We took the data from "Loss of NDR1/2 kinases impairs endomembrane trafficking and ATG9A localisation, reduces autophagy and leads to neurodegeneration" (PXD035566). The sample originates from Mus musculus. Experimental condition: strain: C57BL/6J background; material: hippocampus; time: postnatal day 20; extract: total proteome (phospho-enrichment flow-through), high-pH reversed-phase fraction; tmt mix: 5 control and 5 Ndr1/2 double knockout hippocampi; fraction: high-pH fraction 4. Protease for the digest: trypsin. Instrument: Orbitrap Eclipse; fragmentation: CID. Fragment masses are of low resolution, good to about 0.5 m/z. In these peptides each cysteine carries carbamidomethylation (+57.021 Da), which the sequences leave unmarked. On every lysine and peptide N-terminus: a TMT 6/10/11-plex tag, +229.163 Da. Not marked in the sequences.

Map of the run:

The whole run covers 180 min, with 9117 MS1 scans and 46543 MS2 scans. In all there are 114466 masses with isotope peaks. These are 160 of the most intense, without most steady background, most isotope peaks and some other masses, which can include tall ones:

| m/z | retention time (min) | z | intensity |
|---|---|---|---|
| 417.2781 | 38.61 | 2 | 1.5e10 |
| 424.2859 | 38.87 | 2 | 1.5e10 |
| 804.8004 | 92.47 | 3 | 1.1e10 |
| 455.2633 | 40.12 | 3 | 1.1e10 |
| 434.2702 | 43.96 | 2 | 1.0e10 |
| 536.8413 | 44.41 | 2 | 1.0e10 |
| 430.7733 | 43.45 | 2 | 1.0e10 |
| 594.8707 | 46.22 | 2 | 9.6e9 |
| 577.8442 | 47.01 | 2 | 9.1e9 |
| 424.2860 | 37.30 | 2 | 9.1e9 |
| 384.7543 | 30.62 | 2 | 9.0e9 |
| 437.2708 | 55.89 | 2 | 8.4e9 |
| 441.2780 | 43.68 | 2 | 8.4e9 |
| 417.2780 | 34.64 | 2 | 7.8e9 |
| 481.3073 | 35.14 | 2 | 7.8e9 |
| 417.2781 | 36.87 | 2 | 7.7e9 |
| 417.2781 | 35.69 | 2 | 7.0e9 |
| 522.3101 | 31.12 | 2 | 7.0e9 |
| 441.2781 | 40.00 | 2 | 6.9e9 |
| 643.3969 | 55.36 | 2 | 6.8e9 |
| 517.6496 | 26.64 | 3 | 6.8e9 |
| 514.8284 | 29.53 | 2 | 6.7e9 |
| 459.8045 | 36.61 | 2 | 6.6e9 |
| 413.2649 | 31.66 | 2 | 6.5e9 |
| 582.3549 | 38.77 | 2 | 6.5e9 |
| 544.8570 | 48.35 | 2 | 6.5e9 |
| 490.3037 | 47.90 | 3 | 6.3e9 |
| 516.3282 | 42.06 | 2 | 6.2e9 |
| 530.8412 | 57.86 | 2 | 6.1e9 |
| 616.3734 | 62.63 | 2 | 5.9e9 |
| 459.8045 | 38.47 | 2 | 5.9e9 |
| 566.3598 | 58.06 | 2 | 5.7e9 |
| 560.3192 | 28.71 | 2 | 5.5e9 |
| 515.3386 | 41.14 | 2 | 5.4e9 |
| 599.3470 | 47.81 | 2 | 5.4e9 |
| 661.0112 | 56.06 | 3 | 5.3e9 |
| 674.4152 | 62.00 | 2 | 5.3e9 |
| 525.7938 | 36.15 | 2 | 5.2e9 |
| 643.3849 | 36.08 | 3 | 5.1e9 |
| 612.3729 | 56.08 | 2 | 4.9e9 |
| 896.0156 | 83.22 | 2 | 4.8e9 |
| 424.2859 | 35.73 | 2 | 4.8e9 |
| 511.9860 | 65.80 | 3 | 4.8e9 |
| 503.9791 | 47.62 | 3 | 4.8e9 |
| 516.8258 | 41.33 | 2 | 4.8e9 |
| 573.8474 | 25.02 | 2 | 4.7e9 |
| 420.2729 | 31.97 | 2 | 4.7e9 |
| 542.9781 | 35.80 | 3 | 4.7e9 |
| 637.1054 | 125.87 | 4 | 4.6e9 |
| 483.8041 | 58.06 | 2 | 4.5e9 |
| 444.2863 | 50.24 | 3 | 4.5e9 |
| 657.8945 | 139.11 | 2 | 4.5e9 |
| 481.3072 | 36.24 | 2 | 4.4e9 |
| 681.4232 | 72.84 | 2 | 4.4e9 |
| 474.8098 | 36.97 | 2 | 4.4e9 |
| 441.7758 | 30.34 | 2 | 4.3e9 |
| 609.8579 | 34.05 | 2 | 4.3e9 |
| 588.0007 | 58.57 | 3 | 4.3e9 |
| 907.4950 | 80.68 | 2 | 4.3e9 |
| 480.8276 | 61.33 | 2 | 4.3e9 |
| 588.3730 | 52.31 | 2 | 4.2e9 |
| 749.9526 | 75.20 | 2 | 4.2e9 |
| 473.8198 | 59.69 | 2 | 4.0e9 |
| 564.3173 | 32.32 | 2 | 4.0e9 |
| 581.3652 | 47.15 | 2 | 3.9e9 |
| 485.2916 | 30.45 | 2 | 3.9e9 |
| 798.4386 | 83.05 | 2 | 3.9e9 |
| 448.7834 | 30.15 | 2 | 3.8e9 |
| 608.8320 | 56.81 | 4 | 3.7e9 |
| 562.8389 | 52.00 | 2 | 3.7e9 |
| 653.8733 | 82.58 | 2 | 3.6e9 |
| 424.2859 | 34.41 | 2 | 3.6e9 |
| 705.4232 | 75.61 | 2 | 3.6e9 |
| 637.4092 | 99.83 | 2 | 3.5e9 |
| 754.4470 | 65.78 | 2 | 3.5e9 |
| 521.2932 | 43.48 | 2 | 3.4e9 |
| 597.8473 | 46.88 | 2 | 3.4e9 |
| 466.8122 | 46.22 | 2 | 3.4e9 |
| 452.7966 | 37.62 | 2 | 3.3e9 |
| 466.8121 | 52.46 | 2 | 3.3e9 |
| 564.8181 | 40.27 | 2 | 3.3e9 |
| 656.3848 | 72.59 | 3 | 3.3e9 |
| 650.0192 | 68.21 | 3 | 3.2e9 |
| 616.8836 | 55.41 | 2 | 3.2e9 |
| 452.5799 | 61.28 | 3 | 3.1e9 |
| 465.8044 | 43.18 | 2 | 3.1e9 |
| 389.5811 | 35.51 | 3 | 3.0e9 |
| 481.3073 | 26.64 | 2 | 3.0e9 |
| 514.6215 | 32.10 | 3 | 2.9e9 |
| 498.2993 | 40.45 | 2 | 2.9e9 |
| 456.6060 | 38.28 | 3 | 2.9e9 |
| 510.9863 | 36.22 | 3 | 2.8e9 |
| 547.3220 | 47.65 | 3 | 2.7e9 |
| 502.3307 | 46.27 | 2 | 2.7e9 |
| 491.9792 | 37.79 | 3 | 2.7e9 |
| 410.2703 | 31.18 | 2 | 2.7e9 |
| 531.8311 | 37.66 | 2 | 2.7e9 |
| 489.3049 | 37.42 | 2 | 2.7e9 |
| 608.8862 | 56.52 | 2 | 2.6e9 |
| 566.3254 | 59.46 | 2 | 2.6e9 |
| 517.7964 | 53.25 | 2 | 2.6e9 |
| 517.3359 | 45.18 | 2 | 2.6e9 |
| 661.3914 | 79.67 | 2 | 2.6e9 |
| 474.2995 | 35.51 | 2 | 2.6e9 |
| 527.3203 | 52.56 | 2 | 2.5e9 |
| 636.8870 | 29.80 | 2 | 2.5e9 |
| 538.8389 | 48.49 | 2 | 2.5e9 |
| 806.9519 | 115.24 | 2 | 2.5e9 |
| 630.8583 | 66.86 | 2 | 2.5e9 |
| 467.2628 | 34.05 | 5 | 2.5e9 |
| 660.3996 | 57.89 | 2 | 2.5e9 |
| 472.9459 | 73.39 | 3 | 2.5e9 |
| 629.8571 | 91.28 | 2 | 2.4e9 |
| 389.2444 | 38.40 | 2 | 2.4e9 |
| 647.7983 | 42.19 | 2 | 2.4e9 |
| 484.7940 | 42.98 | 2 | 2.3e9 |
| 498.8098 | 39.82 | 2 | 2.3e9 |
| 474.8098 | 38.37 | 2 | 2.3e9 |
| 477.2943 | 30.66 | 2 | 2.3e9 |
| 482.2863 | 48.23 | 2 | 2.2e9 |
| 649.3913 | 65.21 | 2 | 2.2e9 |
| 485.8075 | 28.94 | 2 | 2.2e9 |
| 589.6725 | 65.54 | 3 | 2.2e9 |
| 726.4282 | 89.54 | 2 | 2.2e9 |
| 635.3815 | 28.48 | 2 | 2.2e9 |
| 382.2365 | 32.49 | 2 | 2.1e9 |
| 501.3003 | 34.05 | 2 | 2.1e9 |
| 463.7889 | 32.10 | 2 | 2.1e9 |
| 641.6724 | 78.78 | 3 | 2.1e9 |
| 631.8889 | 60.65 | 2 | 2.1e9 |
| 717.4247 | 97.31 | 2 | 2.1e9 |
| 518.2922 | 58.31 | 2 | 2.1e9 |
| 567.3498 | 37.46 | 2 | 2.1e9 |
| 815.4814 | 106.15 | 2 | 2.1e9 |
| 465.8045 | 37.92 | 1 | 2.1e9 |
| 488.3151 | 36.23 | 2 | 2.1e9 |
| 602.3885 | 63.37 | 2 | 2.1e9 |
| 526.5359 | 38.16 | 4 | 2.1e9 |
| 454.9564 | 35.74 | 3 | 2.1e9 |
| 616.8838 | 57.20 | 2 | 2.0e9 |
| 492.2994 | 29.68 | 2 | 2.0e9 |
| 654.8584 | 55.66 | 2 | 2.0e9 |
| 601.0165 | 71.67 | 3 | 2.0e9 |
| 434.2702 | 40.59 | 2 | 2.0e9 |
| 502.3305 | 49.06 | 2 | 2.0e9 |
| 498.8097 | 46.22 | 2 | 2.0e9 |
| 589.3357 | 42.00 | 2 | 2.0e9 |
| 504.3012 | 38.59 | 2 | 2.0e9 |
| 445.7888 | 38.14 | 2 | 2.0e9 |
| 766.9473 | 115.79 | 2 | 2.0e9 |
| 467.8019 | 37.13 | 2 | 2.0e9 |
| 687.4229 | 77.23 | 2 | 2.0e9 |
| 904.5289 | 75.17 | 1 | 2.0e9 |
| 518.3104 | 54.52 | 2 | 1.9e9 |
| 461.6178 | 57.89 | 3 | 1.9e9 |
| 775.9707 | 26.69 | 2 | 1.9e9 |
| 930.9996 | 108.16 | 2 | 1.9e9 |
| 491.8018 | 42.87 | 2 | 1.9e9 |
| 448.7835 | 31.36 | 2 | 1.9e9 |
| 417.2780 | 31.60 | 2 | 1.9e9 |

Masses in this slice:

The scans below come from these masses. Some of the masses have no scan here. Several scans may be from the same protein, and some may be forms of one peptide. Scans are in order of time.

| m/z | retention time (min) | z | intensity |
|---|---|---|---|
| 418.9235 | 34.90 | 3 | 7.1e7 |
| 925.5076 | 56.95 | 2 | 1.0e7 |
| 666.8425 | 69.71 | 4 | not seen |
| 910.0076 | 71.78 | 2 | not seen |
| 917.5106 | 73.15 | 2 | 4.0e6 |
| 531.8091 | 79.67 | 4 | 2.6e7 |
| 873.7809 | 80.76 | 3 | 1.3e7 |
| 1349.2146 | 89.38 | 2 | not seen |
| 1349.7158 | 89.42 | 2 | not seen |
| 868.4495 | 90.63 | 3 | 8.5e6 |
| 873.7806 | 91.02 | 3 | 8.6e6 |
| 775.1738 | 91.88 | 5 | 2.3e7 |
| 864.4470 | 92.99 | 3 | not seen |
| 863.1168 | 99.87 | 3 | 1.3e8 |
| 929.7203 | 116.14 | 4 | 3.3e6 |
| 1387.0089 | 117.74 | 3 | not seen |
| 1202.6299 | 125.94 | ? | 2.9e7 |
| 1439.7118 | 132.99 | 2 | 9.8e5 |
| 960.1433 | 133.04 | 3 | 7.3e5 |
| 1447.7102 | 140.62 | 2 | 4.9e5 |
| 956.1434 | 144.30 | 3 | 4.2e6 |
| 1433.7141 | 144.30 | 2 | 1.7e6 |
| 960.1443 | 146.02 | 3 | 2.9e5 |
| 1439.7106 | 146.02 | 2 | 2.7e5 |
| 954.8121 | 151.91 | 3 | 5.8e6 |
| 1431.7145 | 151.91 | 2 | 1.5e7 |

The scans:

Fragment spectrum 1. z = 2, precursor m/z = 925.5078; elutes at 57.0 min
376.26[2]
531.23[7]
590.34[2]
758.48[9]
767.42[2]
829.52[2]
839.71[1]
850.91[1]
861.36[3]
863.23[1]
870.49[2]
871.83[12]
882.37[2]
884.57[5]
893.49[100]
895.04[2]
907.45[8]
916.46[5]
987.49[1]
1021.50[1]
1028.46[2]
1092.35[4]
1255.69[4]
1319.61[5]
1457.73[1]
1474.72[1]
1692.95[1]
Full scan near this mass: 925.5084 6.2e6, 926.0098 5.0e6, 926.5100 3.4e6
Ions assigned: y5+ (758.48); b3+ (531.23); y11+ (1319.61); b9+ (1092.35); y6+ (829.52); y1+ (376.26); y3+ (590.34); b13+ (1474.72); b8+ (1021.50); b13-NH3+ (1457.73)
Interpretation: VSDGM[Oxidation]QASAPATLK
Estimated probability: 99%
From: Chondroitin sulfate proteoglycan 4 (Cspg4, Q8VHY0)

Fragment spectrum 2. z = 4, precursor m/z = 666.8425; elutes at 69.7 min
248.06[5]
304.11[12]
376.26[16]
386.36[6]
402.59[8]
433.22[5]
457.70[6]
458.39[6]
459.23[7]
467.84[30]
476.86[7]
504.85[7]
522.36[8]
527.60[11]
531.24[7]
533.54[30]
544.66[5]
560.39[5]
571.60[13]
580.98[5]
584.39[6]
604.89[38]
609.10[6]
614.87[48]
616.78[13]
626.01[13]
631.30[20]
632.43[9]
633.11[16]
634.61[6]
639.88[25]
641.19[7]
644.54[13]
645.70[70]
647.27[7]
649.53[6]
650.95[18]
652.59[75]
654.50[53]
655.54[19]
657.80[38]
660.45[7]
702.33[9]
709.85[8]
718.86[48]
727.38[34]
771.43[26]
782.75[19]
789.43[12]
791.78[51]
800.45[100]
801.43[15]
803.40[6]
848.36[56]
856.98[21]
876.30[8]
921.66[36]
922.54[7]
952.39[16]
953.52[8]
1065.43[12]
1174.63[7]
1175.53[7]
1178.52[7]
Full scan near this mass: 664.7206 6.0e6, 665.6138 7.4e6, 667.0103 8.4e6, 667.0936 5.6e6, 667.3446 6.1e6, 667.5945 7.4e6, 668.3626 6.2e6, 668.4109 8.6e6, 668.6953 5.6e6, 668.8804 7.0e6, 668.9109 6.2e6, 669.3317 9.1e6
Ions assigned: y11++ (800.45); y9++ (654.50); y10++ (718.86); b9++ (614.87); y8++ (604.89); b6-H2O+ (771.43); y12++ (856.98); b4+ (631.30); y1+ (376.26); b7+ (952.39); y12+++ (571.60); y13+++ (626.01); b6+ (789.43); b8+ (1065.43); b5+ (702.33); b4+ 13C (632.43); y10-H2O++ (709.85); b7+ 13C (953.52); y18++ (1174.63); y7++ (531.24); y2+ (433.22)
Interpretation: SLNSASYLYEVM[Oxidation]EQPHHGK
Estimated probability: 99%
From: Chondroitin sulfate proteoglycan 4 (Cspg4, Q8VHY0)

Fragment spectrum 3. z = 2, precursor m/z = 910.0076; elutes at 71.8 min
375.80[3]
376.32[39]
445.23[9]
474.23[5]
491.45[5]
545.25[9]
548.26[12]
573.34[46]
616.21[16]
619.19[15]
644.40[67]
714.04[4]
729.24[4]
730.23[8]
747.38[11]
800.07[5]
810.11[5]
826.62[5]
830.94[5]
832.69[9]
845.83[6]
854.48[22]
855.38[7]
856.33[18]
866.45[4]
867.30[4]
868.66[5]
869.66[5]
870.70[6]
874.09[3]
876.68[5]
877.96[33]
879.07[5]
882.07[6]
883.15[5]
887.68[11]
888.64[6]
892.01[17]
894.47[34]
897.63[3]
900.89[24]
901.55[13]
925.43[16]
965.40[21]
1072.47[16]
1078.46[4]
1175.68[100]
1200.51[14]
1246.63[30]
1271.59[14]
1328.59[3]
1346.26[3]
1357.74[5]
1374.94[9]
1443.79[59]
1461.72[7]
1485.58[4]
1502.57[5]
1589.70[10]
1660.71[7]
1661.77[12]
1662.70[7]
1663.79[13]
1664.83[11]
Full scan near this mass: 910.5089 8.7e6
Ions assigned: y9+ (1175.68); b4+ (644.40); b12+ (1443.79); b3+ (573.34); y1+ (376.32); y6+ (894.47); y10+ (1246.63); prec-H2O++ (900.89); b6+ (854.48); y7+ (965.40); a4+ (616.21); b8+ (1072.47); b7+ (925.43); y4+ (619.19); b10+ (1271.59); b9+ (1200.51); y3+ (548.26); y5+ (747.38); a3+ (545.25); b2+ (445.23); y11+ (1374.94); y5-NH3+ (730.23); b6+ 13C (855.38); y11-NH3+ (1357.74); y2+ (491.45); y8+ (1078.46); y5-H2O+ (729.24); a7+ (897.63); b11+ (1328.59)
Interpretation: SQQAPLAFQAGDK
Estimated probability: 99%
From: Chondroitin sulfate proteoglycan 4 (Cspg4, Q8VHY0)

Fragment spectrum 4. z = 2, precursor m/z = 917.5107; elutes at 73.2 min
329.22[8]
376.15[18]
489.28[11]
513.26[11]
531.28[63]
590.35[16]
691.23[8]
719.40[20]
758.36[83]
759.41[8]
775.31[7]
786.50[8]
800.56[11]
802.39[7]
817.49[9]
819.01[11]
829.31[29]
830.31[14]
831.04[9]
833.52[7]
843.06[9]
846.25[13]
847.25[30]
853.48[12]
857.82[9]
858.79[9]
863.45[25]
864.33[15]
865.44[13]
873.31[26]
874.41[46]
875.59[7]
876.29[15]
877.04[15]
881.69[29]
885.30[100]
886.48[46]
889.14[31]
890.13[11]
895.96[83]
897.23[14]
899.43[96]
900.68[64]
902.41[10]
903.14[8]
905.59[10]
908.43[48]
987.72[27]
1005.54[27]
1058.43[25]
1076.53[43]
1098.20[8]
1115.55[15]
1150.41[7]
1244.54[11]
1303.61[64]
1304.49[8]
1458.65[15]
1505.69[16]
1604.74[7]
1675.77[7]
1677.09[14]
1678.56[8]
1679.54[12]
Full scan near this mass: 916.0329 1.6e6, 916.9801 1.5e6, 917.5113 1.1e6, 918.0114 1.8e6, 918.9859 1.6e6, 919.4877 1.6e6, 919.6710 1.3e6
Relative to scan 1, this peptide measures about 15.99 Da lighter. Shared peaks include scan 1's b3+, y1+, y3+ and y5+. Moved by the same mass: scan 1's b8+ to 1005.54, b9+ to 1076.53, b13+ to 1458.65, y11+ to 1303.61.
Ions assigned: y7-NH3+ (899.43); y5+ (758.36); y11+ (1303.61); b3+ (531.28); prec-H2O++ (908.43); b9+ (1076.53); b6+ (847.25); b6-H2O+ or y6+ (829.31); y8+ (987.72); b8+ (1005.54); b9-H2O+ (1058.43); b5+ (719.40); y1+ (376.15); y3+ (590.35); y13+ (1505.69); y9+ (1115.55); b13+ (1458.65); y2+ (489.28); b3-H2O+ (513.26); b11+ (1244.54); a5+ (691.23); y11+ 13C (1304.49); b1+ (329.22); y5+ 13C (759.41)
Interpretation: VSDGMQASAPATLK
Estimated probability: 99%
From: Chondroitin sulfate proteoglycan 4 (Cspg4, Q8VHY0)

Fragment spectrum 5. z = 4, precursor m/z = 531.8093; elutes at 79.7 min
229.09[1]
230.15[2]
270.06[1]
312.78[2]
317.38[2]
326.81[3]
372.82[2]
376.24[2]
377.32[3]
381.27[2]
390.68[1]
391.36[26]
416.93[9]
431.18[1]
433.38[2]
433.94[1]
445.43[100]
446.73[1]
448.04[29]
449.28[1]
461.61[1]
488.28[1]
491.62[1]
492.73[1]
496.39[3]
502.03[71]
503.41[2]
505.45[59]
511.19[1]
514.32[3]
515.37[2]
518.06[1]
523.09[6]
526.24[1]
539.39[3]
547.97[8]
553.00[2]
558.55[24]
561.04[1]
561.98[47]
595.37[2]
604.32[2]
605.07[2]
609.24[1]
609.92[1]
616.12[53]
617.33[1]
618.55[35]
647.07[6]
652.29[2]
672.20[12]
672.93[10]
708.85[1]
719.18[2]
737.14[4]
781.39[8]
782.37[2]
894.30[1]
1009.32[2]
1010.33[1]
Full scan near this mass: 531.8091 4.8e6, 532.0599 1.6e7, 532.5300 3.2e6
Ions assigned: y6++ (445.43); y7++ (502.03); b7++ (505.45); y9++ (616.12); b8++ (561.98); b9++ (618.55); b6++ (448.04); b5++ (391.36); y8++ (558.55); y10++ (672.20); y5++ (416.93); b5+ (781.39); b10++ (647.07); y11++ (737.14); b4++ (326.81); y2-H2O+ (514.32); b7-H2O++ (496.39); b3+ (539.39); b7+ (1009.32); b5+ 13C (782.37); b7+ 13C (1010.33)
Interpretation: HGDLELDILGAQTRK
Estimated probability: 99%
From: Chondroitin sulfate proteoglycan 4 (Cspg4, Q8VHY0)

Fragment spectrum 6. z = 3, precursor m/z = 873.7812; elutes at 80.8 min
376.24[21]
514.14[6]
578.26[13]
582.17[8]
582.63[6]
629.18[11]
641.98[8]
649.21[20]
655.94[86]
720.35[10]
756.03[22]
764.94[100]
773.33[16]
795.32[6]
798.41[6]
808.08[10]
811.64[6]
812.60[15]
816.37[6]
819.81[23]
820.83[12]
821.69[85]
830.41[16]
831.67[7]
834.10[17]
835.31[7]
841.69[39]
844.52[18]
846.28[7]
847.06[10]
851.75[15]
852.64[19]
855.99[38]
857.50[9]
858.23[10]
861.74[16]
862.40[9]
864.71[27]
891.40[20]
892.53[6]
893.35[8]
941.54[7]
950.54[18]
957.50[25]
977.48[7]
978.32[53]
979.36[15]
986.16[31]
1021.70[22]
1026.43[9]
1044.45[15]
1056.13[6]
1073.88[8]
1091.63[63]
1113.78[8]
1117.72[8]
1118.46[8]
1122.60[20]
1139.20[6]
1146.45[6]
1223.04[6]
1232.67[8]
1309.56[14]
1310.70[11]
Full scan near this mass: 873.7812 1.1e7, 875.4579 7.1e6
Ions assigned: b11++ (764.94); b10++ (655.94); b12++ (821.69); y9+ (1091.63); y8+ (978.32); b13-H2O++ (855.99); b16++ (986.16); b7+ (957.50); b11-H2O++ (756.03); b17++ (1021.70); y1+ (376.24); y4+ (649.21); b19++ (1122.60); y7+ (891.40); b15++ (950.54); b6+ (844.52); b5+ (773.33); b12-H2O++ (812.60); y8+ 13C (979.36); b8+ (1044.45); y10+ (1309.56); y3+ (578.26); y5+ (720.35); b8-H2O+ (1026.43); b14++ (893.35); y13++ (831.67); b15-H2O++ (941.54); b18-H2O++ (1056.13); y19++ (1139.20); y7+ 13C (892.53)
Interpretation: ITAEEAISHEW[Dioxidation]ISGNAASDK
Estimated probability: 90%
From: CaM kinase-like vesicle-associated protein (Camkv, Q3UHL1)

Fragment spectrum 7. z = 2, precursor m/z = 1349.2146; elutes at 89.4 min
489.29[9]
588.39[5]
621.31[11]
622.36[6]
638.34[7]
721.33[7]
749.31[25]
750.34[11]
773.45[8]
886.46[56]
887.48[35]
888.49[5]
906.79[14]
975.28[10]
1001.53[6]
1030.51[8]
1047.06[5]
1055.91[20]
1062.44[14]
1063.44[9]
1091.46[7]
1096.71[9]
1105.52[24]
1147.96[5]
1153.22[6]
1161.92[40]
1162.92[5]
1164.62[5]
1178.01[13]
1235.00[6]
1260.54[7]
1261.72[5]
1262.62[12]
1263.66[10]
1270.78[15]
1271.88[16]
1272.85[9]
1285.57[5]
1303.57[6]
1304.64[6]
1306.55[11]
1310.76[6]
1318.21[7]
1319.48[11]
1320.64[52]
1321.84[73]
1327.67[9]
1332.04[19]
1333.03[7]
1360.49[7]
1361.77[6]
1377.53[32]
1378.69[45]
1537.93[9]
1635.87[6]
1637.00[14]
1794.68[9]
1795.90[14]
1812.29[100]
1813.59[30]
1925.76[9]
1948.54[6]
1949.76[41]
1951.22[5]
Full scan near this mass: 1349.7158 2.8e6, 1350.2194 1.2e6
Ions assigned: y6+ (886.46); y9+ (1320.64); y6+ 13C (887.48); b10+ (1377.53); b4+ (749.31); b7+ (1062.44); y18++ (1178.01); b9+ (1262.62); b3+ (621.31); b4+ 13C (750.34); b9+ 13C (1263.66); y15++ (975.28); b13-NH3+ (1794.68); b7+ 13C (1063.44); y2+ or b2-H2O+ (489.29); y5+ (773.45); a4+ (721.33); b10-NH3+ (1360.49); y12+ (1635.87); y7+ (1001.53); b3+ 13C (622.36); y9-NH3+ (1303.57); y3+ (588.39); y8+ (1164.62)
Interpretation: NYNQPSEVTDRYDLGQVIK
Estimated probability: 99%
From: CaM kinase-like vesicle-associated protein (Camkv, Q3UHL1)

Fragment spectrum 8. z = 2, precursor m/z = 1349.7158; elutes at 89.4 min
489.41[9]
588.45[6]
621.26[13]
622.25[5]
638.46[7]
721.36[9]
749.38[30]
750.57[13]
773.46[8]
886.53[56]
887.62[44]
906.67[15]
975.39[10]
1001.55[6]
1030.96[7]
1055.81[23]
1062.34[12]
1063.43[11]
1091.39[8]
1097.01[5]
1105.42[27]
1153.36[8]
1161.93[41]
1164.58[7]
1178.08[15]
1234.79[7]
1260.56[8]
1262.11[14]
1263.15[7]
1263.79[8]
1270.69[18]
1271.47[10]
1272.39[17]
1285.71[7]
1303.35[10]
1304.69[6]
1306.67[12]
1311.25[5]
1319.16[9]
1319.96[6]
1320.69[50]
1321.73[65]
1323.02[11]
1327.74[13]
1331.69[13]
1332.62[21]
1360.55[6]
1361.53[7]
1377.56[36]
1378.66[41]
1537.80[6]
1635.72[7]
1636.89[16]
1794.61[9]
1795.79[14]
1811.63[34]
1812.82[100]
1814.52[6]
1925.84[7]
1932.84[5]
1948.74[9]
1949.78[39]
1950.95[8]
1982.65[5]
Ions assigned: b13+ (1812.82); y6+ (886.53); y9+ (1320.69); b10+ (1378.66); b18++ (1161.93); y18++ (1178.08); b13-NH3+ (1795.79); y15++ (975.39); y2+ (489.41); b13-H2O+ (1794.61); y5+ (773.46); b9+ (1263.79); b14+ (1925.84); y8+ (1164.58); b10-NH3+ (1361.53); y3+ (588.45); b10-H2O+ (1360.55); y7+ (1001.55)
Interpretation: NYN[Deamidated]QPSEVTDRYDLGQVIK
Estimated probability: 40%
Close rivals: NYNQ[Deamidated]PSEVTDRYDLGQVIK (30%); N[Deamidated]YNQPSEVTDRYDLGQVIK (15%); NYNQPSEVTDRYDLGQVIK selected as M+1 (5%)
Either deamidation, or the instrument picked a heavier isotope.
From: CaM kinase-like vesicle-associated protein (Camkv, Q3UHL1)

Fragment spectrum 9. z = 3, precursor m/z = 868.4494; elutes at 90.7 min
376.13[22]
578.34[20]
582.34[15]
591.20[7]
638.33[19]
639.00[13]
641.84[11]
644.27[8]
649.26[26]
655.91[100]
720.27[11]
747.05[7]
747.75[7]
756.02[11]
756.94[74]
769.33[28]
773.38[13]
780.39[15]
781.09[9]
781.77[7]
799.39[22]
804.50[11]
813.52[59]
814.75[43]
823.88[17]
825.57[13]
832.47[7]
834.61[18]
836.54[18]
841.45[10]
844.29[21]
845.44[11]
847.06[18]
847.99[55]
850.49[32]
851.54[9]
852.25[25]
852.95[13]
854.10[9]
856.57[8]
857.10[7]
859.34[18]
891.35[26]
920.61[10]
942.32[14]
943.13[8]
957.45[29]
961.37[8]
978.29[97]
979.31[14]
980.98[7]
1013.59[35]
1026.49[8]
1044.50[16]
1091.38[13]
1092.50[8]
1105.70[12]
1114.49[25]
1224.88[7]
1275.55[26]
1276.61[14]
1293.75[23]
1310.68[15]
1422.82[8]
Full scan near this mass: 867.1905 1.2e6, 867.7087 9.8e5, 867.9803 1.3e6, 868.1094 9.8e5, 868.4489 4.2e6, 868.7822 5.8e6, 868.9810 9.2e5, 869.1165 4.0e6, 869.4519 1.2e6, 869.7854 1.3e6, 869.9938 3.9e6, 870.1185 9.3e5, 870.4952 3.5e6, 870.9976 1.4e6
Compared with scan 6, the neutral mass is about 16.00 Da lighter. Recurring here: that scan's b10++, y1+, y3+, y4+, y5+, y7+, y8+ and y9+. Shifted by that mass, divided by the ion's charge: that scan's b11++ to 756.94, b12++ to 813.52, b15++ to 942.32, b17++ to 1013.59, b19++ to 1114.49.
Ions assigned: b10++ (655.91); y8+ (978.29); b11++ (756.94); b12++ (813.52); b13-H2O++ (847.99); b17++ (1013.59); b7+ (957.45); y4+ (649.26); y7+ (891.35); b19++ (1114.49); y10+ (1293.75); y1+ (376.13); b6+ (844.29); y3+ (578.34); y13++ (823.88); b8+ (1044.50); b10+ (1310.68); y12++ (780.39); y8+ 13C (979.31); b15++ (942.32); y9+ (1091.38); b5+ (773.38); b6+ 13C (845.44); b12-H2O++ (804.50); y5+ (720.27); y8-NH3+ (961.37); b8-H2O+ (1026.49); y9+ 13C (1092.50); b4+ (644.27); b11-H2O++ (747.75); b9++ (591.20); y16++ (980.98); b13++ (857.10)
Interpretation: ITAEEAISHEW[Oxidation]ISGNAASDK
Estimated probability: 90%
From: CaM kinase-like vesicle-associated protein (Camkv, Q3UHL1)

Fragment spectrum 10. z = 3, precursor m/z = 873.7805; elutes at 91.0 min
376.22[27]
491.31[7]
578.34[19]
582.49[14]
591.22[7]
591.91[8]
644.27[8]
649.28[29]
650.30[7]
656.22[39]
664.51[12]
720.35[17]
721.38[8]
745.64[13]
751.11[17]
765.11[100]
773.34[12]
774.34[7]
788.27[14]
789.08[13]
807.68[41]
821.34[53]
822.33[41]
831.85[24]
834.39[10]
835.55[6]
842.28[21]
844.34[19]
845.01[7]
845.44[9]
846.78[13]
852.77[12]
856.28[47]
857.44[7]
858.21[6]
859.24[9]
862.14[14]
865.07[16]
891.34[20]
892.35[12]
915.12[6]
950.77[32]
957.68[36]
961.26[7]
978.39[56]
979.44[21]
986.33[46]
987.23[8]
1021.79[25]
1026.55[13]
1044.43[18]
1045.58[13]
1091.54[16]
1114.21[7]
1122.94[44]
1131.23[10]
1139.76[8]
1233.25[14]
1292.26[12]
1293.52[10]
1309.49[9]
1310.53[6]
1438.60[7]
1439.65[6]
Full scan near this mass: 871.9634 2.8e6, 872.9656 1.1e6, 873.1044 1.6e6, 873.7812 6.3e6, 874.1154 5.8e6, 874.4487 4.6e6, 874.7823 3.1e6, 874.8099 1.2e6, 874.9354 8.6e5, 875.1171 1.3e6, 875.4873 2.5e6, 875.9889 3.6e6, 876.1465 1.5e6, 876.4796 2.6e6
The same precursor as scan 6, but 10 min later. Shared peaks include scan 6's y3+, y4+, y5+, y7+, y8+, y9+, y10+ and y13++.
Ions assigned: b11++ (765.11); y8+ (978.39); b12++ (821.34); b16++ (986.33); b19++ (1122.94); b10++ (656.22); b7+ (957.68); b15++ (950.77); y4+ (649.28); y1+ (376.22); b17++ (1021.79); y13++ (831.85); y8+ 13C (979.44); y7+ (891.34); b6+ (844.34); y3+ (578.34); b8+ (1044.43); y5+ (720.35); b13++ (865.07); y9+ (1091.54); y12++ (788.27); b8+ 13C (1045.58); b8-H2O+ (1026.55); y7+ 13C (892.35); b5+ (773.34); y6+ (834.39); y10+ (1309.49); y5+ 13C (721.38); b4+ (644.27); y11+ (1438.60); y4+ 13C (650.30); y2+ (491.31); b9++ (591.22); b5+ 13C (774.34); y15-H2O++ (915.12); y11+ 13C (1439.65); y6+ 13C (835.55)
Interpretation: ITAEEAISHEW[Dioxidation]ISGNAASDK
Estimated probability: 90%
From: CaM kinase-like vesicle-associated protein (Camkv, Q3UHL1)

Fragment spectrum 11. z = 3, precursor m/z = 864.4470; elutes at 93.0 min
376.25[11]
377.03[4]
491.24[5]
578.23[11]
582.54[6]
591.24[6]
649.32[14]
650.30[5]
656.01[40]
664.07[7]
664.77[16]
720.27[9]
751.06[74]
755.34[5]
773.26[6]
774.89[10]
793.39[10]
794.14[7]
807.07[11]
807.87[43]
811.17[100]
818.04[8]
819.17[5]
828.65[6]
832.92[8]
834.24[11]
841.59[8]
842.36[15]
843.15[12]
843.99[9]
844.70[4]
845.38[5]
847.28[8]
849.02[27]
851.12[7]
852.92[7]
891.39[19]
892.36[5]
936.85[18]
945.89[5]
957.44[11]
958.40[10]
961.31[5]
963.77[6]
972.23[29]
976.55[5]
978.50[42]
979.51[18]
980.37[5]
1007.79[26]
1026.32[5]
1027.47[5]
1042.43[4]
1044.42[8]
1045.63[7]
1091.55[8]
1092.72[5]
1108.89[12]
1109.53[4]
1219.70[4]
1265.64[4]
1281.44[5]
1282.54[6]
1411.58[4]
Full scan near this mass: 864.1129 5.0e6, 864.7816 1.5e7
Against scan 9, this peptide measures about 12.01 Da lighter. Recurring here: scan 9's b10++, y1+, y3+, y4+, y5+, y7+, y8+ and y9+. Moved by the same mass, divided by the ion's charge: scan 9's b11++ to 751.06, b12++ to 807.87, b17++ to 1007.79, b19++ to 1108.89, y10+ to 1281.44.
Ions assigned: b11++ (751.06); b12++ (807.87); y8+ (978.50); b10++ (656.01); b16++ (972.23); b17++ (1007.79); y7+ (891.39); b15++ (936.85); y8+ 13C (979.51); b13-H2O++ or b13-NH3++ (842.36); y4+ (649.32); b19++ (1108.89); y3+ (578.23); y6+ (834.24); b7+ (957.44); y1+ (376.25); y5+ (720.27); y9+ (1091.55); b8+ (1044.42); y13++ (818.04); b9++ (591.24); b5+ (773.26); y2+ (491.24); y4+ 13C (650.30); y9+ 13C (1092.72); y10+ (1281.44); y7+ 13C (892.36); b5-H2O+ (755.34)
Interpretation: ITAEEAISHEW[Trp->Kynurenin]ISGNAASDK
Estimated probability: 90%
From: CaM kinase-like vesicle-associated protein (Camkv, Q3UHL1)

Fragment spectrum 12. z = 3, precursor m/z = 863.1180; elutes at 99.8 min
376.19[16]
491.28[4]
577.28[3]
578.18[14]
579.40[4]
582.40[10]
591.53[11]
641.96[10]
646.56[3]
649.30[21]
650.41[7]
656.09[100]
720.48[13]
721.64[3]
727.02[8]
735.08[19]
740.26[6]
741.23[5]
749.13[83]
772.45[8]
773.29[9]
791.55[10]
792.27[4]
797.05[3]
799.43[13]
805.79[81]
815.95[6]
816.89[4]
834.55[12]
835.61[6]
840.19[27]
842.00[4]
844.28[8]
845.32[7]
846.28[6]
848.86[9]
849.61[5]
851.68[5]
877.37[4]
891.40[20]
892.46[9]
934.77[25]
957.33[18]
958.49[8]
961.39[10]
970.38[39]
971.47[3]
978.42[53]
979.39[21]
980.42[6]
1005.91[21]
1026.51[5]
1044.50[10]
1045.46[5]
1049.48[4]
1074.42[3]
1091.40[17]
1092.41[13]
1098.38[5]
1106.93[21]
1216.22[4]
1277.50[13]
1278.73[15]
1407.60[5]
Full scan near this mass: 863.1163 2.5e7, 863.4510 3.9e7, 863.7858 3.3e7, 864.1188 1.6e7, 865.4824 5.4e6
Against scan 11, this peptide measures about 3.99 Da lighter. The peaks in common include that scan's y2+, y3+, y4+, y5+, y6+, y7+, y8+ and y9+. Shifted by that mass, divided by the ion's charge: scan 11's b12++ to 805.79, b15++ to 934.77, b16++ to 970.38, b17++ to 1005.91, b19++ to 1106.93.
Ions assigned: b10++ (656.09); b11++ or y19+++ (749.13); b12++ (805.79); y8+ (978.42); b16++ (970.38); b15++ (934.77); b19++ (1106.93); b17++ (1005.91); y4+ (649.30); y8+ 13C (979.39); y7+ (891.40); b7+ (957.33); y9+ (1091.40); y1+ (376.19); y3+ (578.18); y10+ (1277.50); y5+ (720.48); y9+ 13C (1092.41); y6+ (834.55); b9++ (591.53); b8+ (1044.50); b5+ (773.29); b13++ (848.86); y7+ 13C (892.46); b7+ 13C (958.49); y12++ (772.45); b6+ (844.28); y4+ 13C (650.41); y13++ (815.95); y6+ 13C (835.61); b8+ 13C (1045.46); b8-H2O+ (1026.51); y2+ (491.28); b14++ (877.37); y5+ 13C (721.64); y9-NH3+ (1074.42)
Interpretation: ITAEEAISHEWISGNAASDK
Estimated probability: 99%
From: CaM kinase-like vesicle-associated protein (Camkv, Q3UHL1)

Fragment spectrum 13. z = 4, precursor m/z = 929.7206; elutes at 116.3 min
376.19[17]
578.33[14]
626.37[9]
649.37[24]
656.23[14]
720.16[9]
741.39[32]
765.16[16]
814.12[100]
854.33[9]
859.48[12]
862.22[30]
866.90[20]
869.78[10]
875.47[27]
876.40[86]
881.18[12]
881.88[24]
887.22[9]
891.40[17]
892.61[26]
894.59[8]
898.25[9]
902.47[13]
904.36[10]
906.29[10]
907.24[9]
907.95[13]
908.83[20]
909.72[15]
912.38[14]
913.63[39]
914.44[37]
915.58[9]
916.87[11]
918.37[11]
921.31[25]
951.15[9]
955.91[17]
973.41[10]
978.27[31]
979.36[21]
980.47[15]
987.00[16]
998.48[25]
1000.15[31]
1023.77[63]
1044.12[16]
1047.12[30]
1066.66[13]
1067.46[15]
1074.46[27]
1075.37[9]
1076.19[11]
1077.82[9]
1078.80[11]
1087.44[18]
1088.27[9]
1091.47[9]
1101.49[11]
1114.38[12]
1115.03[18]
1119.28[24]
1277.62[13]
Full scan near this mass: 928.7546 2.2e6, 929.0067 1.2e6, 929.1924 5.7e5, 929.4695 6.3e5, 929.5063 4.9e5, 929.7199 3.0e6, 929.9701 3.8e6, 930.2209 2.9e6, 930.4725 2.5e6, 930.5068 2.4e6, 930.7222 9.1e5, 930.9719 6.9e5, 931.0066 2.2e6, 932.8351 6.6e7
Compared with scan 12, this peptide measures about 1128.52 Da heavier. The peaks in common include that scan's y1+, y3+, y4+, y7+, y9+ and y10+.
Ions assigned: b19+++ (814.12); b21+++ (913.63); y8+ or b15-H2O++ (978.27); b26+++ (1047.12); b7+ (1074.46); y4+ (649.37); b17++ (1087.44); y1+ (376.19); y7+ (891.40); b15++ (987.00); y3+ (578.33); y10+ (1277.62); y15++ (907.95); y9+ (1091.47); b7+ 13C (1075.37)
Interpretation: LMEVEQDQRITAEEAISHEWISGNAASDK
Estimated probability: 99%
From: CaM kinase-like vesicle-associated protein (Camkv, Q3UHL1)

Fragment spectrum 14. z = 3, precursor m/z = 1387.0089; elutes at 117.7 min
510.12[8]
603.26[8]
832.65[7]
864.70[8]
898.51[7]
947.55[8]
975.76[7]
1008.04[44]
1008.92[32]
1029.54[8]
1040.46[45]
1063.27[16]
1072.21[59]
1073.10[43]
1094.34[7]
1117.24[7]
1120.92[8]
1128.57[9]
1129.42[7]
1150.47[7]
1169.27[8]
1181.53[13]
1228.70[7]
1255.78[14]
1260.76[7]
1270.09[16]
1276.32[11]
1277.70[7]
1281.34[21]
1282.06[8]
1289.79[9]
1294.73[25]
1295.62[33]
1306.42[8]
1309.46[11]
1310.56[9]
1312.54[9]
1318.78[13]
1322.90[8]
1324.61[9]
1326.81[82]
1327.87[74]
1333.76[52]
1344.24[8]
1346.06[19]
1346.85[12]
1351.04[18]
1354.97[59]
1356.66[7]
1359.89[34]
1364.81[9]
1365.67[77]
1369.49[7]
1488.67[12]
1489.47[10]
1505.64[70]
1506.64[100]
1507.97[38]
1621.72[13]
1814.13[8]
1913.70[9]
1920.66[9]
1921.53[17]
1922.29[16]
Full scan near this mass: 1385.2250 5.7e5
Ions assigned: b24++ (1326.81); y14+ (1505.64); b19++ (1072.21); y19++ (1008.04); y37+++ (1281.34); y31++ (1621.72); y11+ (1181.53); b27++ or y14-NH3+ (1488.67); y12+ (1309.46); b9+ (1128.57); y12+ 13C (1310.56); b20++ (1120.92); b8+ (1029.54); y6+ (603.26); y9+ (947.55); b21++ (1169.27); b9+ 13C (1129.42); b7-H2O+ (898.51); b11-H2O+ (1356.66); y10+ (1094.34)
Interpretation: SPPNAGYLVM[Oxidation]VSHGASAEEPPSLDPVQSFSQEAVNSGR selected as M+2
Estimated probability: 75%
Close rivals: SPPNAGYLVMVSH[Oxidation]GASAEEPPSLDPVQSFSQEAVNSGR selected as M+2 (10%)
The peaks do not settle the modification site.
From: Chondroitin sulfate proteoglycan 4 (Cspg4, Q8VHY0)

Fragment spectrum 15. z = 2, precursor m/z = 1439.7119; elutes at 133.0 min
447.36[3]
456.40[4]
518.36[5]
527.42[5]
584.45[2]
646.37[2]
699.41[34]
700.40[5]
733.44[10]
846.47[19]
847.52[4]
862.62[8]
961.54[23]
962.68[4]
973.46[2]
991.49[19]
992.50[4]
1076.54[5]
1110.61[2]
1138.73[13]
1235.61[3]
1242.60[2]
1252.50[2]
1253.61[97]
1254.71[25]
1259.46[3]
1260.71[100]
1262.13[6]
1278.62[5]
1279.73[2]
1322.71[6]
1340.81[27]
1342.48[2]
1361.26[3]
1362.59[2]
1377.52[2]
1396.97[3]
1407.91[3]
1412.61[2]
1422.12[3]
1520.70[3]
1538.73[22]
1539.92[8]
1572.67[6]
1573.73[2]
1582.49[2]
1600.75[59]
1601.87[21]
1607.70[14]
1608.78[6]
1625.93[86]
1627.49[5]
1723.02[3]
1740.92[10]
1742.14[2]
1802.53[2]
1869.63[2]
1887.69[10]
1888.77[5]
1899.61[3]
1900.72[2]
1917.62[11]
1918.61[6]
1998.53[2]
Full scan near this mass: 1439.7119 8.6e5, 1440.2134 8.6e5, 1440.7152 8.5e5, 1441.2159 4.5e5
Ions assigned: y9-H2O+ (1260.71); b9+ (1253.61); y12+ (1625.93); b12+ (1600.75); b5+ (699.41); b10+ (1340.81); b9+ 13C (1254.71); y7+ (961.54); y11+ (1538.73); b12+ 13C (1601.87); b7+ (991.49); y6+ (846.47); y12-H2O+ (1607.70); b8+ (1138.73); y5+ (733.44); y14+ (1887.69); y13+ (1740.92); b6+ or y13-NH3++ (862.62); y11+ 13C (1539.92); a12+ (1572.67); b10-H2O+ (1322.71); y9+ (1278.62); b3+ (527.42); y14+ 13C (1888.77); y8+ (1076.54); b5+ 13C (700.40); y3+ (518.36); b2+ (456.40); y7+ 13C (962.68); b7+ 13C (992.50); y6+ 13C (847.52); b9-H2O+ (1235.61); y11-H2O+ (1520.70); y2+ (447.36); y4+ (646.37); b4+ (584.45); a8+ (1110.61); y9+ 13C (1279.73); b7-H2O+ (973.46)
Interpretation: ILAGDYEFDSPYW[Oxidation]DDISQAAK
Estimated probability: 90%
From: CaM kinase-like vesicle-associated protein (Camkv, Q3UHL1)

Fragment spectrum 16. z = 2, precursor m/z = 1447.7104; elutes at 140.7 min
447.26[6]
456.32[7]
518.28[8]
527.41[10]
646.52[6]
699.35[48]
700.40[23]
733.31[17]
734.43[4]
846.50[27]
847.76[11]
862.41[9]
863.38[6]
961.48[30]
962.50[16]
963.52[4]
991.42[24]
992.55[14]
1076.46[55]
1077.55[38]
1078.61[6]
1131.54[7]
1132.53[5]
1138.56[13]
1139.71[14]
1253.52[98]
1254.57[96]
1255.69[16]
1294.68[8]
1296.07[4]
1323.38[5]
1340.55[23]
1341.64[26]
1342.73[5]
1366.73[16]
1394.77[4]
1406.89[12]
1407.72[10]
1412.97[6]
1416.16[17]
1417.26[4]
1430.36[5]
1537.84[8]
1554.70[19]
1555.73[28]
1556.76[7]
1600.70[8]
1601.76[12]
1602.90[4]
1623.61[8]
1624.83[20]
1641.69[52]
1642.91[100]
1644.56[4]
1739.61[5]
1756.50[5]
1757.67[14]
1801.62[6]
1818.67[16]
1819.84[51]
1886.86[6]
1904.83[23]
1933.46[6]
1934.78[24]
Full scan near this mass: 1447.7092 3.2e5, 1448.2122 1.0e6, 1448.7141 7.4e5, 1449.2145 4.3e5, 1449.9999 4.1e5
Relative to scan 15, the neutral mass is about 16.00 Da heavier. Shared peaks include that scan's b10+, b12+, y2+, y3+, y5+, y6+, y7+ and y8+. Shifted by that mass: scan 15's y9+ to 1294.68, y11+ to 1554.70, y12+ to 1641.69.
Ions assigned: b9+ (1253.52); b9+ 13C (1254.57); y8+ (1076.46); y12+ (1641.69); b5+ (699.35); y8+ 13C (1077.55); y7+ (961.48); y6+ (846.50); b7+ (991.42); b5+ 13C (700.40); b10+ (1340.55); y11+ (1554.70); y5+ (733.31); b13+ (1818.67); y7+ 13C (962.50); b7+ 13C (992.55); b8+ (1138.56); b3+ (527.41); b6+ (862.41); y3+ (518.28); y12-H2O+ (1623.61); b12+ (1600.70); y9+ (1294.68); b2+ (456.32); b6+ 13C (863.38); y2+ (447.26); y14-NH3+ (1886.86); y13-NH3+ (1739.61); y5+ 13C (734.43)
Interpretation: ILAGDYEFDSPYW[Dioxidation]DDISQAAK
Estimated probability: 90%
From: CaM kinase-like vesicle-associated protein (Camkv, Q3UHL1)

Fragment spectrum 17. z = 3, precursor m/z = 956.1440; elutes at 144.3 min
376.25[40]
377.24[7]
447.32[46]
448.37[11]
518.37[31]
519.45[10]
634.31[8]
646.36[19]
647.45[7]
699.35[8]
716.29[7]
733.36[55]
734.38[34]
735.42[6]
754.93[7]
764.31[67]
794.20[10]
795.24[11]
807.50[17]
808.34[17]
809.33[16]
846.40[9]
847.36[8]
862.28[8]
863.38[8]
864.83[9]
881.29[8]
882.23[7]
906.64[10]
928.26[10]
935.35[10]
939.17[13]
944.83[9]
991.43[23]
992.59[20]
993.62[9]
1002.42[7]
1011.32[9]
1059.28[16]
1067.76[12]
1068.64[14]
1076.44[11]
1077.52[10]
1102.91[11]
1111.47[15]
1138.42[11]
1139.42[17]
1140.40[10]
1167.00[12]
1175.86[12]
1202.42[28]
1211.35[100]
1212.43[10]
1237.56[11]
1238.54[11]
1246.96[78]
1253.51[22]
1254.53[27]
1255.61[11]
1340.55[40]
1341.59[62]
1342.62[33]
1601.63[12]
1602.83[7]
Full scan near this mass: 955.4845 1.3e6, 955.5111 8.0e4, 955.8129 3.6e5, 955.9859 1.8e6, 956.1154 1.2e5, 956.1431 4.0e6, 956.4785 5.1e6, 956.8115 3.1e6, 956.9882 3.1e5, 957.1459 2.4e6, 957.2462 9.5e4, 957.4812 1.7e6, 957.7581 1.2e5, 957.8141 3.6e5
Against scan 15, this peptide measures about 12.00 Da lighter. Shared peaks include scan 15's b8+, b10+, y2+, y3+, y4+, y5+, y6+ and y8+.
Ions assigned: y11++ (764.31); y5+ (733.36); y2+ (447.32); y1+ (376.25); b10+ (1340.55); y5+ 13C (734.38); y3+ (518.37); b7+ (991.43); b9+ or y20-H2O++ (1253.51); y4+ (646.36); y12++ (807.50); b17++ (1111.47); b16++ (1067.76); b8+ (1138.42); y8+ (1076.44); y2+ 13C (448.37); y3+ 13C (519.45); y6+ (846.40); b15++ (1011.32); y13++ (864.83); b5+ (699.35); b6+ (862.28); y9++ (634.31); y11-H2O++ (754.93); y4+ 13C (647.45); y1+ 13C (377.24); y5-NH3+ (716.29)
Interpretation: ILAGDYEFDSPYW[Trp->Kynurenin]DDISQAAK
Estimated probability: 85%
From: CaM kinase-like vesicle-associated protein (Camkv, Q3UHL1)

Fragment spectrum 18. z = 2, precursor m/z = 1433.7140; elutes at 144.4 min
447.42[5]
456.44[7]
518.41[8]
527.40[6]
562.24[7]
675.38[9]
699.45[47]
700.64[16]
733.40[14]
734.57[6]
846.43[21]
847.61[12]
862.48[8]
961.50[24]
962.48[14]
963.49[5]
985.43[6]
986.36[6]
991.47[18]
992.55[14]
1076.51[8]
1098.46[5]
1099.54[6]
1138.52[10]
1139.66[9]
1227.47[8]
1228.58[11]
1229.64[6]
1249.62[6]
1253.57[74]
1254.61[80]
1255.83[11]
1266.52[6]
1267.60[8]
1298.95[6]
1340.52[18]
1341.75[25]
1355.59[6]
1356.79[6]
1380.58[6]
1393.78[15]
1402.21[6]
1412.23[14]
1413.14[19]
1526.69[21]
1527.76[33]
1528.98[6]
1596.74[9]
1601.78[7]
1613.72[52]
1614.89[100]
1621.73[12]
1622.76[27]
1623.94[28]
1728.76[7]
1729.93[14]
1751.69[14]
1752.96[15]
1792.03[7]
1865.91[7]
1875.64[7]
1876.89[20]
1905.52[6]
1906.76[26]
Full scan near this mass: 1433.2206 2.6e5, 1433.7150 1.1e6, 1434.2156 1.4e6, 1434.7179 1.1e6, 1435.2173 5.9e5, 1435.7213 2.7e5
The same neutral mass as scan 17, at another charge and at about the same time. Recurring here: scan 17's b7+, b8+, b10+, y2+, y3+, y5+, y6+ and y8+.
Ions assigned: b9+ (1253.57); y12+ (1613.72); b5+ (699.45); y7+ (961.50); y11+ (1526.69); y6+ (846.43); b7+ (991.47); b10+ (1340.52); b5+ 13C (700.64); y5+ (733.40); y7+ 13C (962.48); b7+ 13C (992.55); y6+ 13C (847.61); b8+ (1138.52); y12-NH3+ (1596.74); y8+ (1076.51); b6+ (862.48); y3+ (518.41); y13+ (1728.76); b2+ (456.44); b3+ (527.40); y9-NH3+ (1249.62); y9+ (1266.52); y5+ 13C (734.57); y2+ (447.42)
Interpretation: ILAGDYEFDSPYW[Trp->Kynurenin]DDISQAAK
Estimated probability: 90%
From: CaM kinase-like vesicle-associated protein (Camkv, Q3UHL1)

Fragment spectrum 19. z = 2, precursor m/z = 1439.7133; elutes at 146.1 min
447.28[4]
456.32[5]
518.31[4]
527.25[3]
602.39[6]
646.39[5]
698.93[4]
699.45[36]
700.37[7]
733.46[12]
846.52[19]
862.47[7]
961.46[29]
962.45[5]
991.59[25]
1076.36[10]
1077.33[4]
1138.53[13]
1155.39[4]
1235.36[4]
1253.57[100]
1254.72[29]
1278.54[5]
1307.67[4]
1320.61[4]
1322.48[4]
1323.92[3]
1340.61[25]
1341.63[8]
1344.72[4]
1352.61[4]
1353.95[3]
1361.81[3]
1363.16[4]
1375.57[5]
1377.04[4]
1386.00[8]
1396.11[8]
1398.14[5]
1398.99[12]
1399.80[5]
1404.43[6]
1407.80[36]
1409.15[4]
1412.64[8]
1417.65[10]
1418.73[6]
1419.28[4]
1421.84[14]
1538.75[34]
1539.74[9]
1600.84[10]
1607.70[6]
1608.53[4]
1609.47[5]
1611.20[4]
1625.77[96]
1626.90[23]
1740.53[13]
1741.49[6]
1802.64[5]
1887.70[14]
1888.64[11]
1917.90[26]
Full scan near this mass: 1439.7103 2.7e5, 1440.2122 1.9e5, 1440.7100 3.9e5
The same precursor as scan 15, but 13 min later. Shared peaks include scan 15's y6+, y7+, y8+, y9+, y11+, y12+, y13+ and y14+.
Ions assigned: b9+ (1253.57); y12+ (1625.77); b5+ (699.45); y11+ (1538.75); y7+ (961.46); b9+ 13C (1254.72); b14+ (1917.90); b7+ (991.59); b10+ (1340.61); y12+ 13C (1626.90); y6+ (846.52); y14+ (1887.70); b8+ (1138.53); y13+ (1740.53); y5+ (733.46); y14+ 13C (1888.64); y8+ (1076.36); b12+ (1600.84); y11+ 13C (1539.74); b10+ 13C (1341.63); b6+ (862.47); b5+ 13C (700.37); y12-H2O+ (1607.70); y13+ 13C (1741.49); y9+ (1278.54); y4+ (646.39); b2+ (456.32); b13+ (1802.64); y7+ 13C (962.45); b10-H2O+ (1322.48); y3+ (518.31); y12-H2O+ 13C (1608.53); y8+ 13C (1077.33); y2+ (447.28); b3+ (527.25)
Interpretation: ILAGDYEFDSPYW[Oxidation]DDISQAAK
Estimated probability: 90%
From: CaM kinase-like vesicle-associated protein (Camkv, Q3UHL1)

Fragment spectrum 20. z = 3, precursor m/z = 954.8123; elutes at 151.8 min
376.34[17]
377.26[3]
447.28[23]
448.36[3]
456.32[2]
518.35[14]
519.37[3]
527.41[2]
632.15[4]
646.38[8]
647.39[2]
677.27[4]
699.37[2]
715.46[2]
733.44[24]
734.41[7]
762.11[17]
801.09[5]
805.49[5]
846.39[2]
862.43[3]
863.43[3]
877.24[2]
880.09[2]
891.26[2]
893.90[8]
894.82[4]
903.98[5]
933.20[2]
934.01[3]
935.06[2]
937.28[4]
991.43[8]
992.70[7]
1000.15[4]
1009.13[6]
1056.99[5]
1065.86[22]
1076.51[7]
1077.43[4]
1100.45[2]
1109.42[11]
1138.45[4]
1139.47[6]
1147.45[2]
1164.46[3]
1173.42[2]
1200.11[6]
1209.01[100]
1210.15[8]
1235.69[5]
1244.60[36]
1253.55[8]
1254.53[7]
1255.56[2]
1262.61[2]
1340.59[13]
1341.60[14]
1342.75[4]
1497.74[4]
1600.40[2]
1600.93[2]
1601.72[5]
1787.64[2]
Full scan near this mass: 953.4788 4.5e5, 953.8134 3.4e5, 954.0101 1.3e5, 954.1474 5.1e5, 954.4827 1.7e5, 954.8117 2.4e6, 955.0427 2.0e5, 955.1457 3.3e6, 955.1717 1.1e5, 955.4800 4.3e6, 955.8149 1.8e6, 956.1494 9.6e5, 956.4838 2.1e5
Compared with scan 17, the neutral mass is about 4.00 Da lighter. The peaks in common include that scan's b10+, y1+, y2+, y3+, y4+, y5+, y6+ and y8+. Shifted by that mass, divided by the ion's charge: that scan's b15++ to 1009.13, b16++ to 1065.86, b17++ to 1109.42, y11++ to 762.11, y12++ to 805.49.
Ions assigned: b19++ (1209.01); y5+ (733.44); y2+ (447.28); b16++ (1065.86); y1+ (376.34); y11++ (762.11); y3+ (518.35); b10+ (1340.59); b17++ (1109.42); b13++ (893.90); b7+ (991.43); y4+ (646.38); b9+ (1253.55); y5+ 13C (734.41); b9+ 13C (1254.53); y8+ (1076.51); b15++ (1009.13); b12++ (801.09); y12++ (805.49); b8+ (1138.45); y8+ 13C (1077.43); y2+ 13C (448.36); b6+ (862.43); y3+ 13C (519.37); y1+ 13C (377.26); y5-H2O+ (715.46); y6+ (846.39); b5+ (699.37); b3+ (527.41); y4+ 13C (647.39); b2+ (456.32); y9+ (1262.61)
Interpretation: ILAGDYEFDSPYWDDISQAAK
Estimated probability: 99%
From: CaM kinase-like vesicle-associated protein (Camkv, Q3UHL1)

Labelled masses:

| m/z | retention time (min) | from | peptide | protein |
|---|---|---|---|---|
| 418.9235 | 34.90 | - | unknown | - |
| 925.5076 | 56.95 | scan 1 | VSDGM[Oxidation]QASAPATLK | Cspg4 |
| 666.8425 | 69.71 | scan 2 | SLNSASYLYEVM[Oxidation]EQPHHGK | Cspg4 |
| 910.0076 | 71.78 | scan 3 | SQQAPLAFQAGDK | Cspg4 |
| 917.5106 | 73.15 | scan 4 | VSDGMQASAPATLK | Cspg4 |
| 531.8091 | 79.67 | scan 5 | HGDLELDILGAQTRK | Cspg4 |
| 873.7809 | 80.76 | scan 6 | ITAEEAISHEW[Dioxidation]ISGNAASDK | Camkv |
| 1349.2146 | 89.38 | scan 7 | NYNQPSEVTDRYDLGQVIK | Camkv |
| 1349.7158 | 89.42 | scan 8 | NYN[Deamidated]QPSEVTDRYDLGQVIK (uncertain) | Camkv |
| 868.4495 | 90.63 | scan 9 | ITAEEAISHEW[Oxidation]ISGNAASDK | Camkv |
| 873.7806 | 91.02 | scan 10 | ITAEEAISHEW[Dioxidation]ISGNAASDK | Camkv |
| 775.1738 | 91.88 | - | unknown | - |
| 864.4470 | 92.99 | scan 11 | ITAEEAISHEW[Trp->Kynurenin]ISGNAASDK | Camkv |
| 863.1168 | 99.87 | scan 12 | ITAEEAISHEWISGNAASDK | Camkv |
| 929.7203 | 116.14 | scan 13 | LMEVEQDQRITAEEAISHEWISGNAASDK | Camkv |
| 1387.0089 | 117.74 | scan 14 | SPPNAGYLVM[Oxidation]VSHGASAEEPPSLDPVQSFSQEAVNSGR selected as M+2 (site uncertain) | Cspg4 |
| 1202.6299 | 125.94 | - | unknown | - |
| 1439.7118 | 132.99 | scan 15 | ILAGDYEFDSPYW[Oxidation]DDISQAAK | Camkv |
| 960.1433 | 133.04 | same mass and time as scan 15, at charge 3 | ILAGDYEFDSPYW[Oxidation]DDISQAAK | Camkv |
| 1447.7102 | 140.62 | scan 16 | ILAGDYEFDSPYW[Dioxidation]DDISQAAK | Camkv |
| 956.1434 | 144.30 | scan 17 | ILAGDYEFDSPYW[Trp->Kynurenin]DDISQAAK | Camkv |
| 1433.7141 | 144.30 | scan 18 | ILAGDYEFDSPYW[Trp->Kynurenin]DDISQAAK | Camkv |
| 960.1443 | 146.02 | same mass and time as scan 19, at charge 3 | ILAGDYEFDSPYW[Oxidation]DDISQAAK | Camkv |
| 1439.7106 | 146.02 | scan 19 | ILAGDYEFDSPYW[Oxidation]DDISQAAK | Camkv |
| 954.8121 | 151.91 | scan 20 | ILAGDYEFDSPYWDDISQAAK | Camkv |
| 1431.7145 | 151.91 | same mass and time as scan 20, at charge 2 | ILAGDYEFDSPYWDDISQAAK | Camkv |

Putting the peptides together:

- Scans 1, 2, 3, 4, 5 and 14: 5 peptides of Chondroitin sulfate proteoglycan 4 (Cspg4, Q8VHY0). These scans cover residues 235-247, 479-493, 643-656, 931-949 and 1285-1322 of its 2327 residues.
- Scans 6, 7, 8, 9, 10, 11, 12, 13, 15, 16, 17, 18, 19 and 20: 4 peptides of CaM kinase-like vesicle-associated protein (Camkv, Q3UHL1). These scans cover residues 13-31, 240-260 and 266-294 of its 512 residues.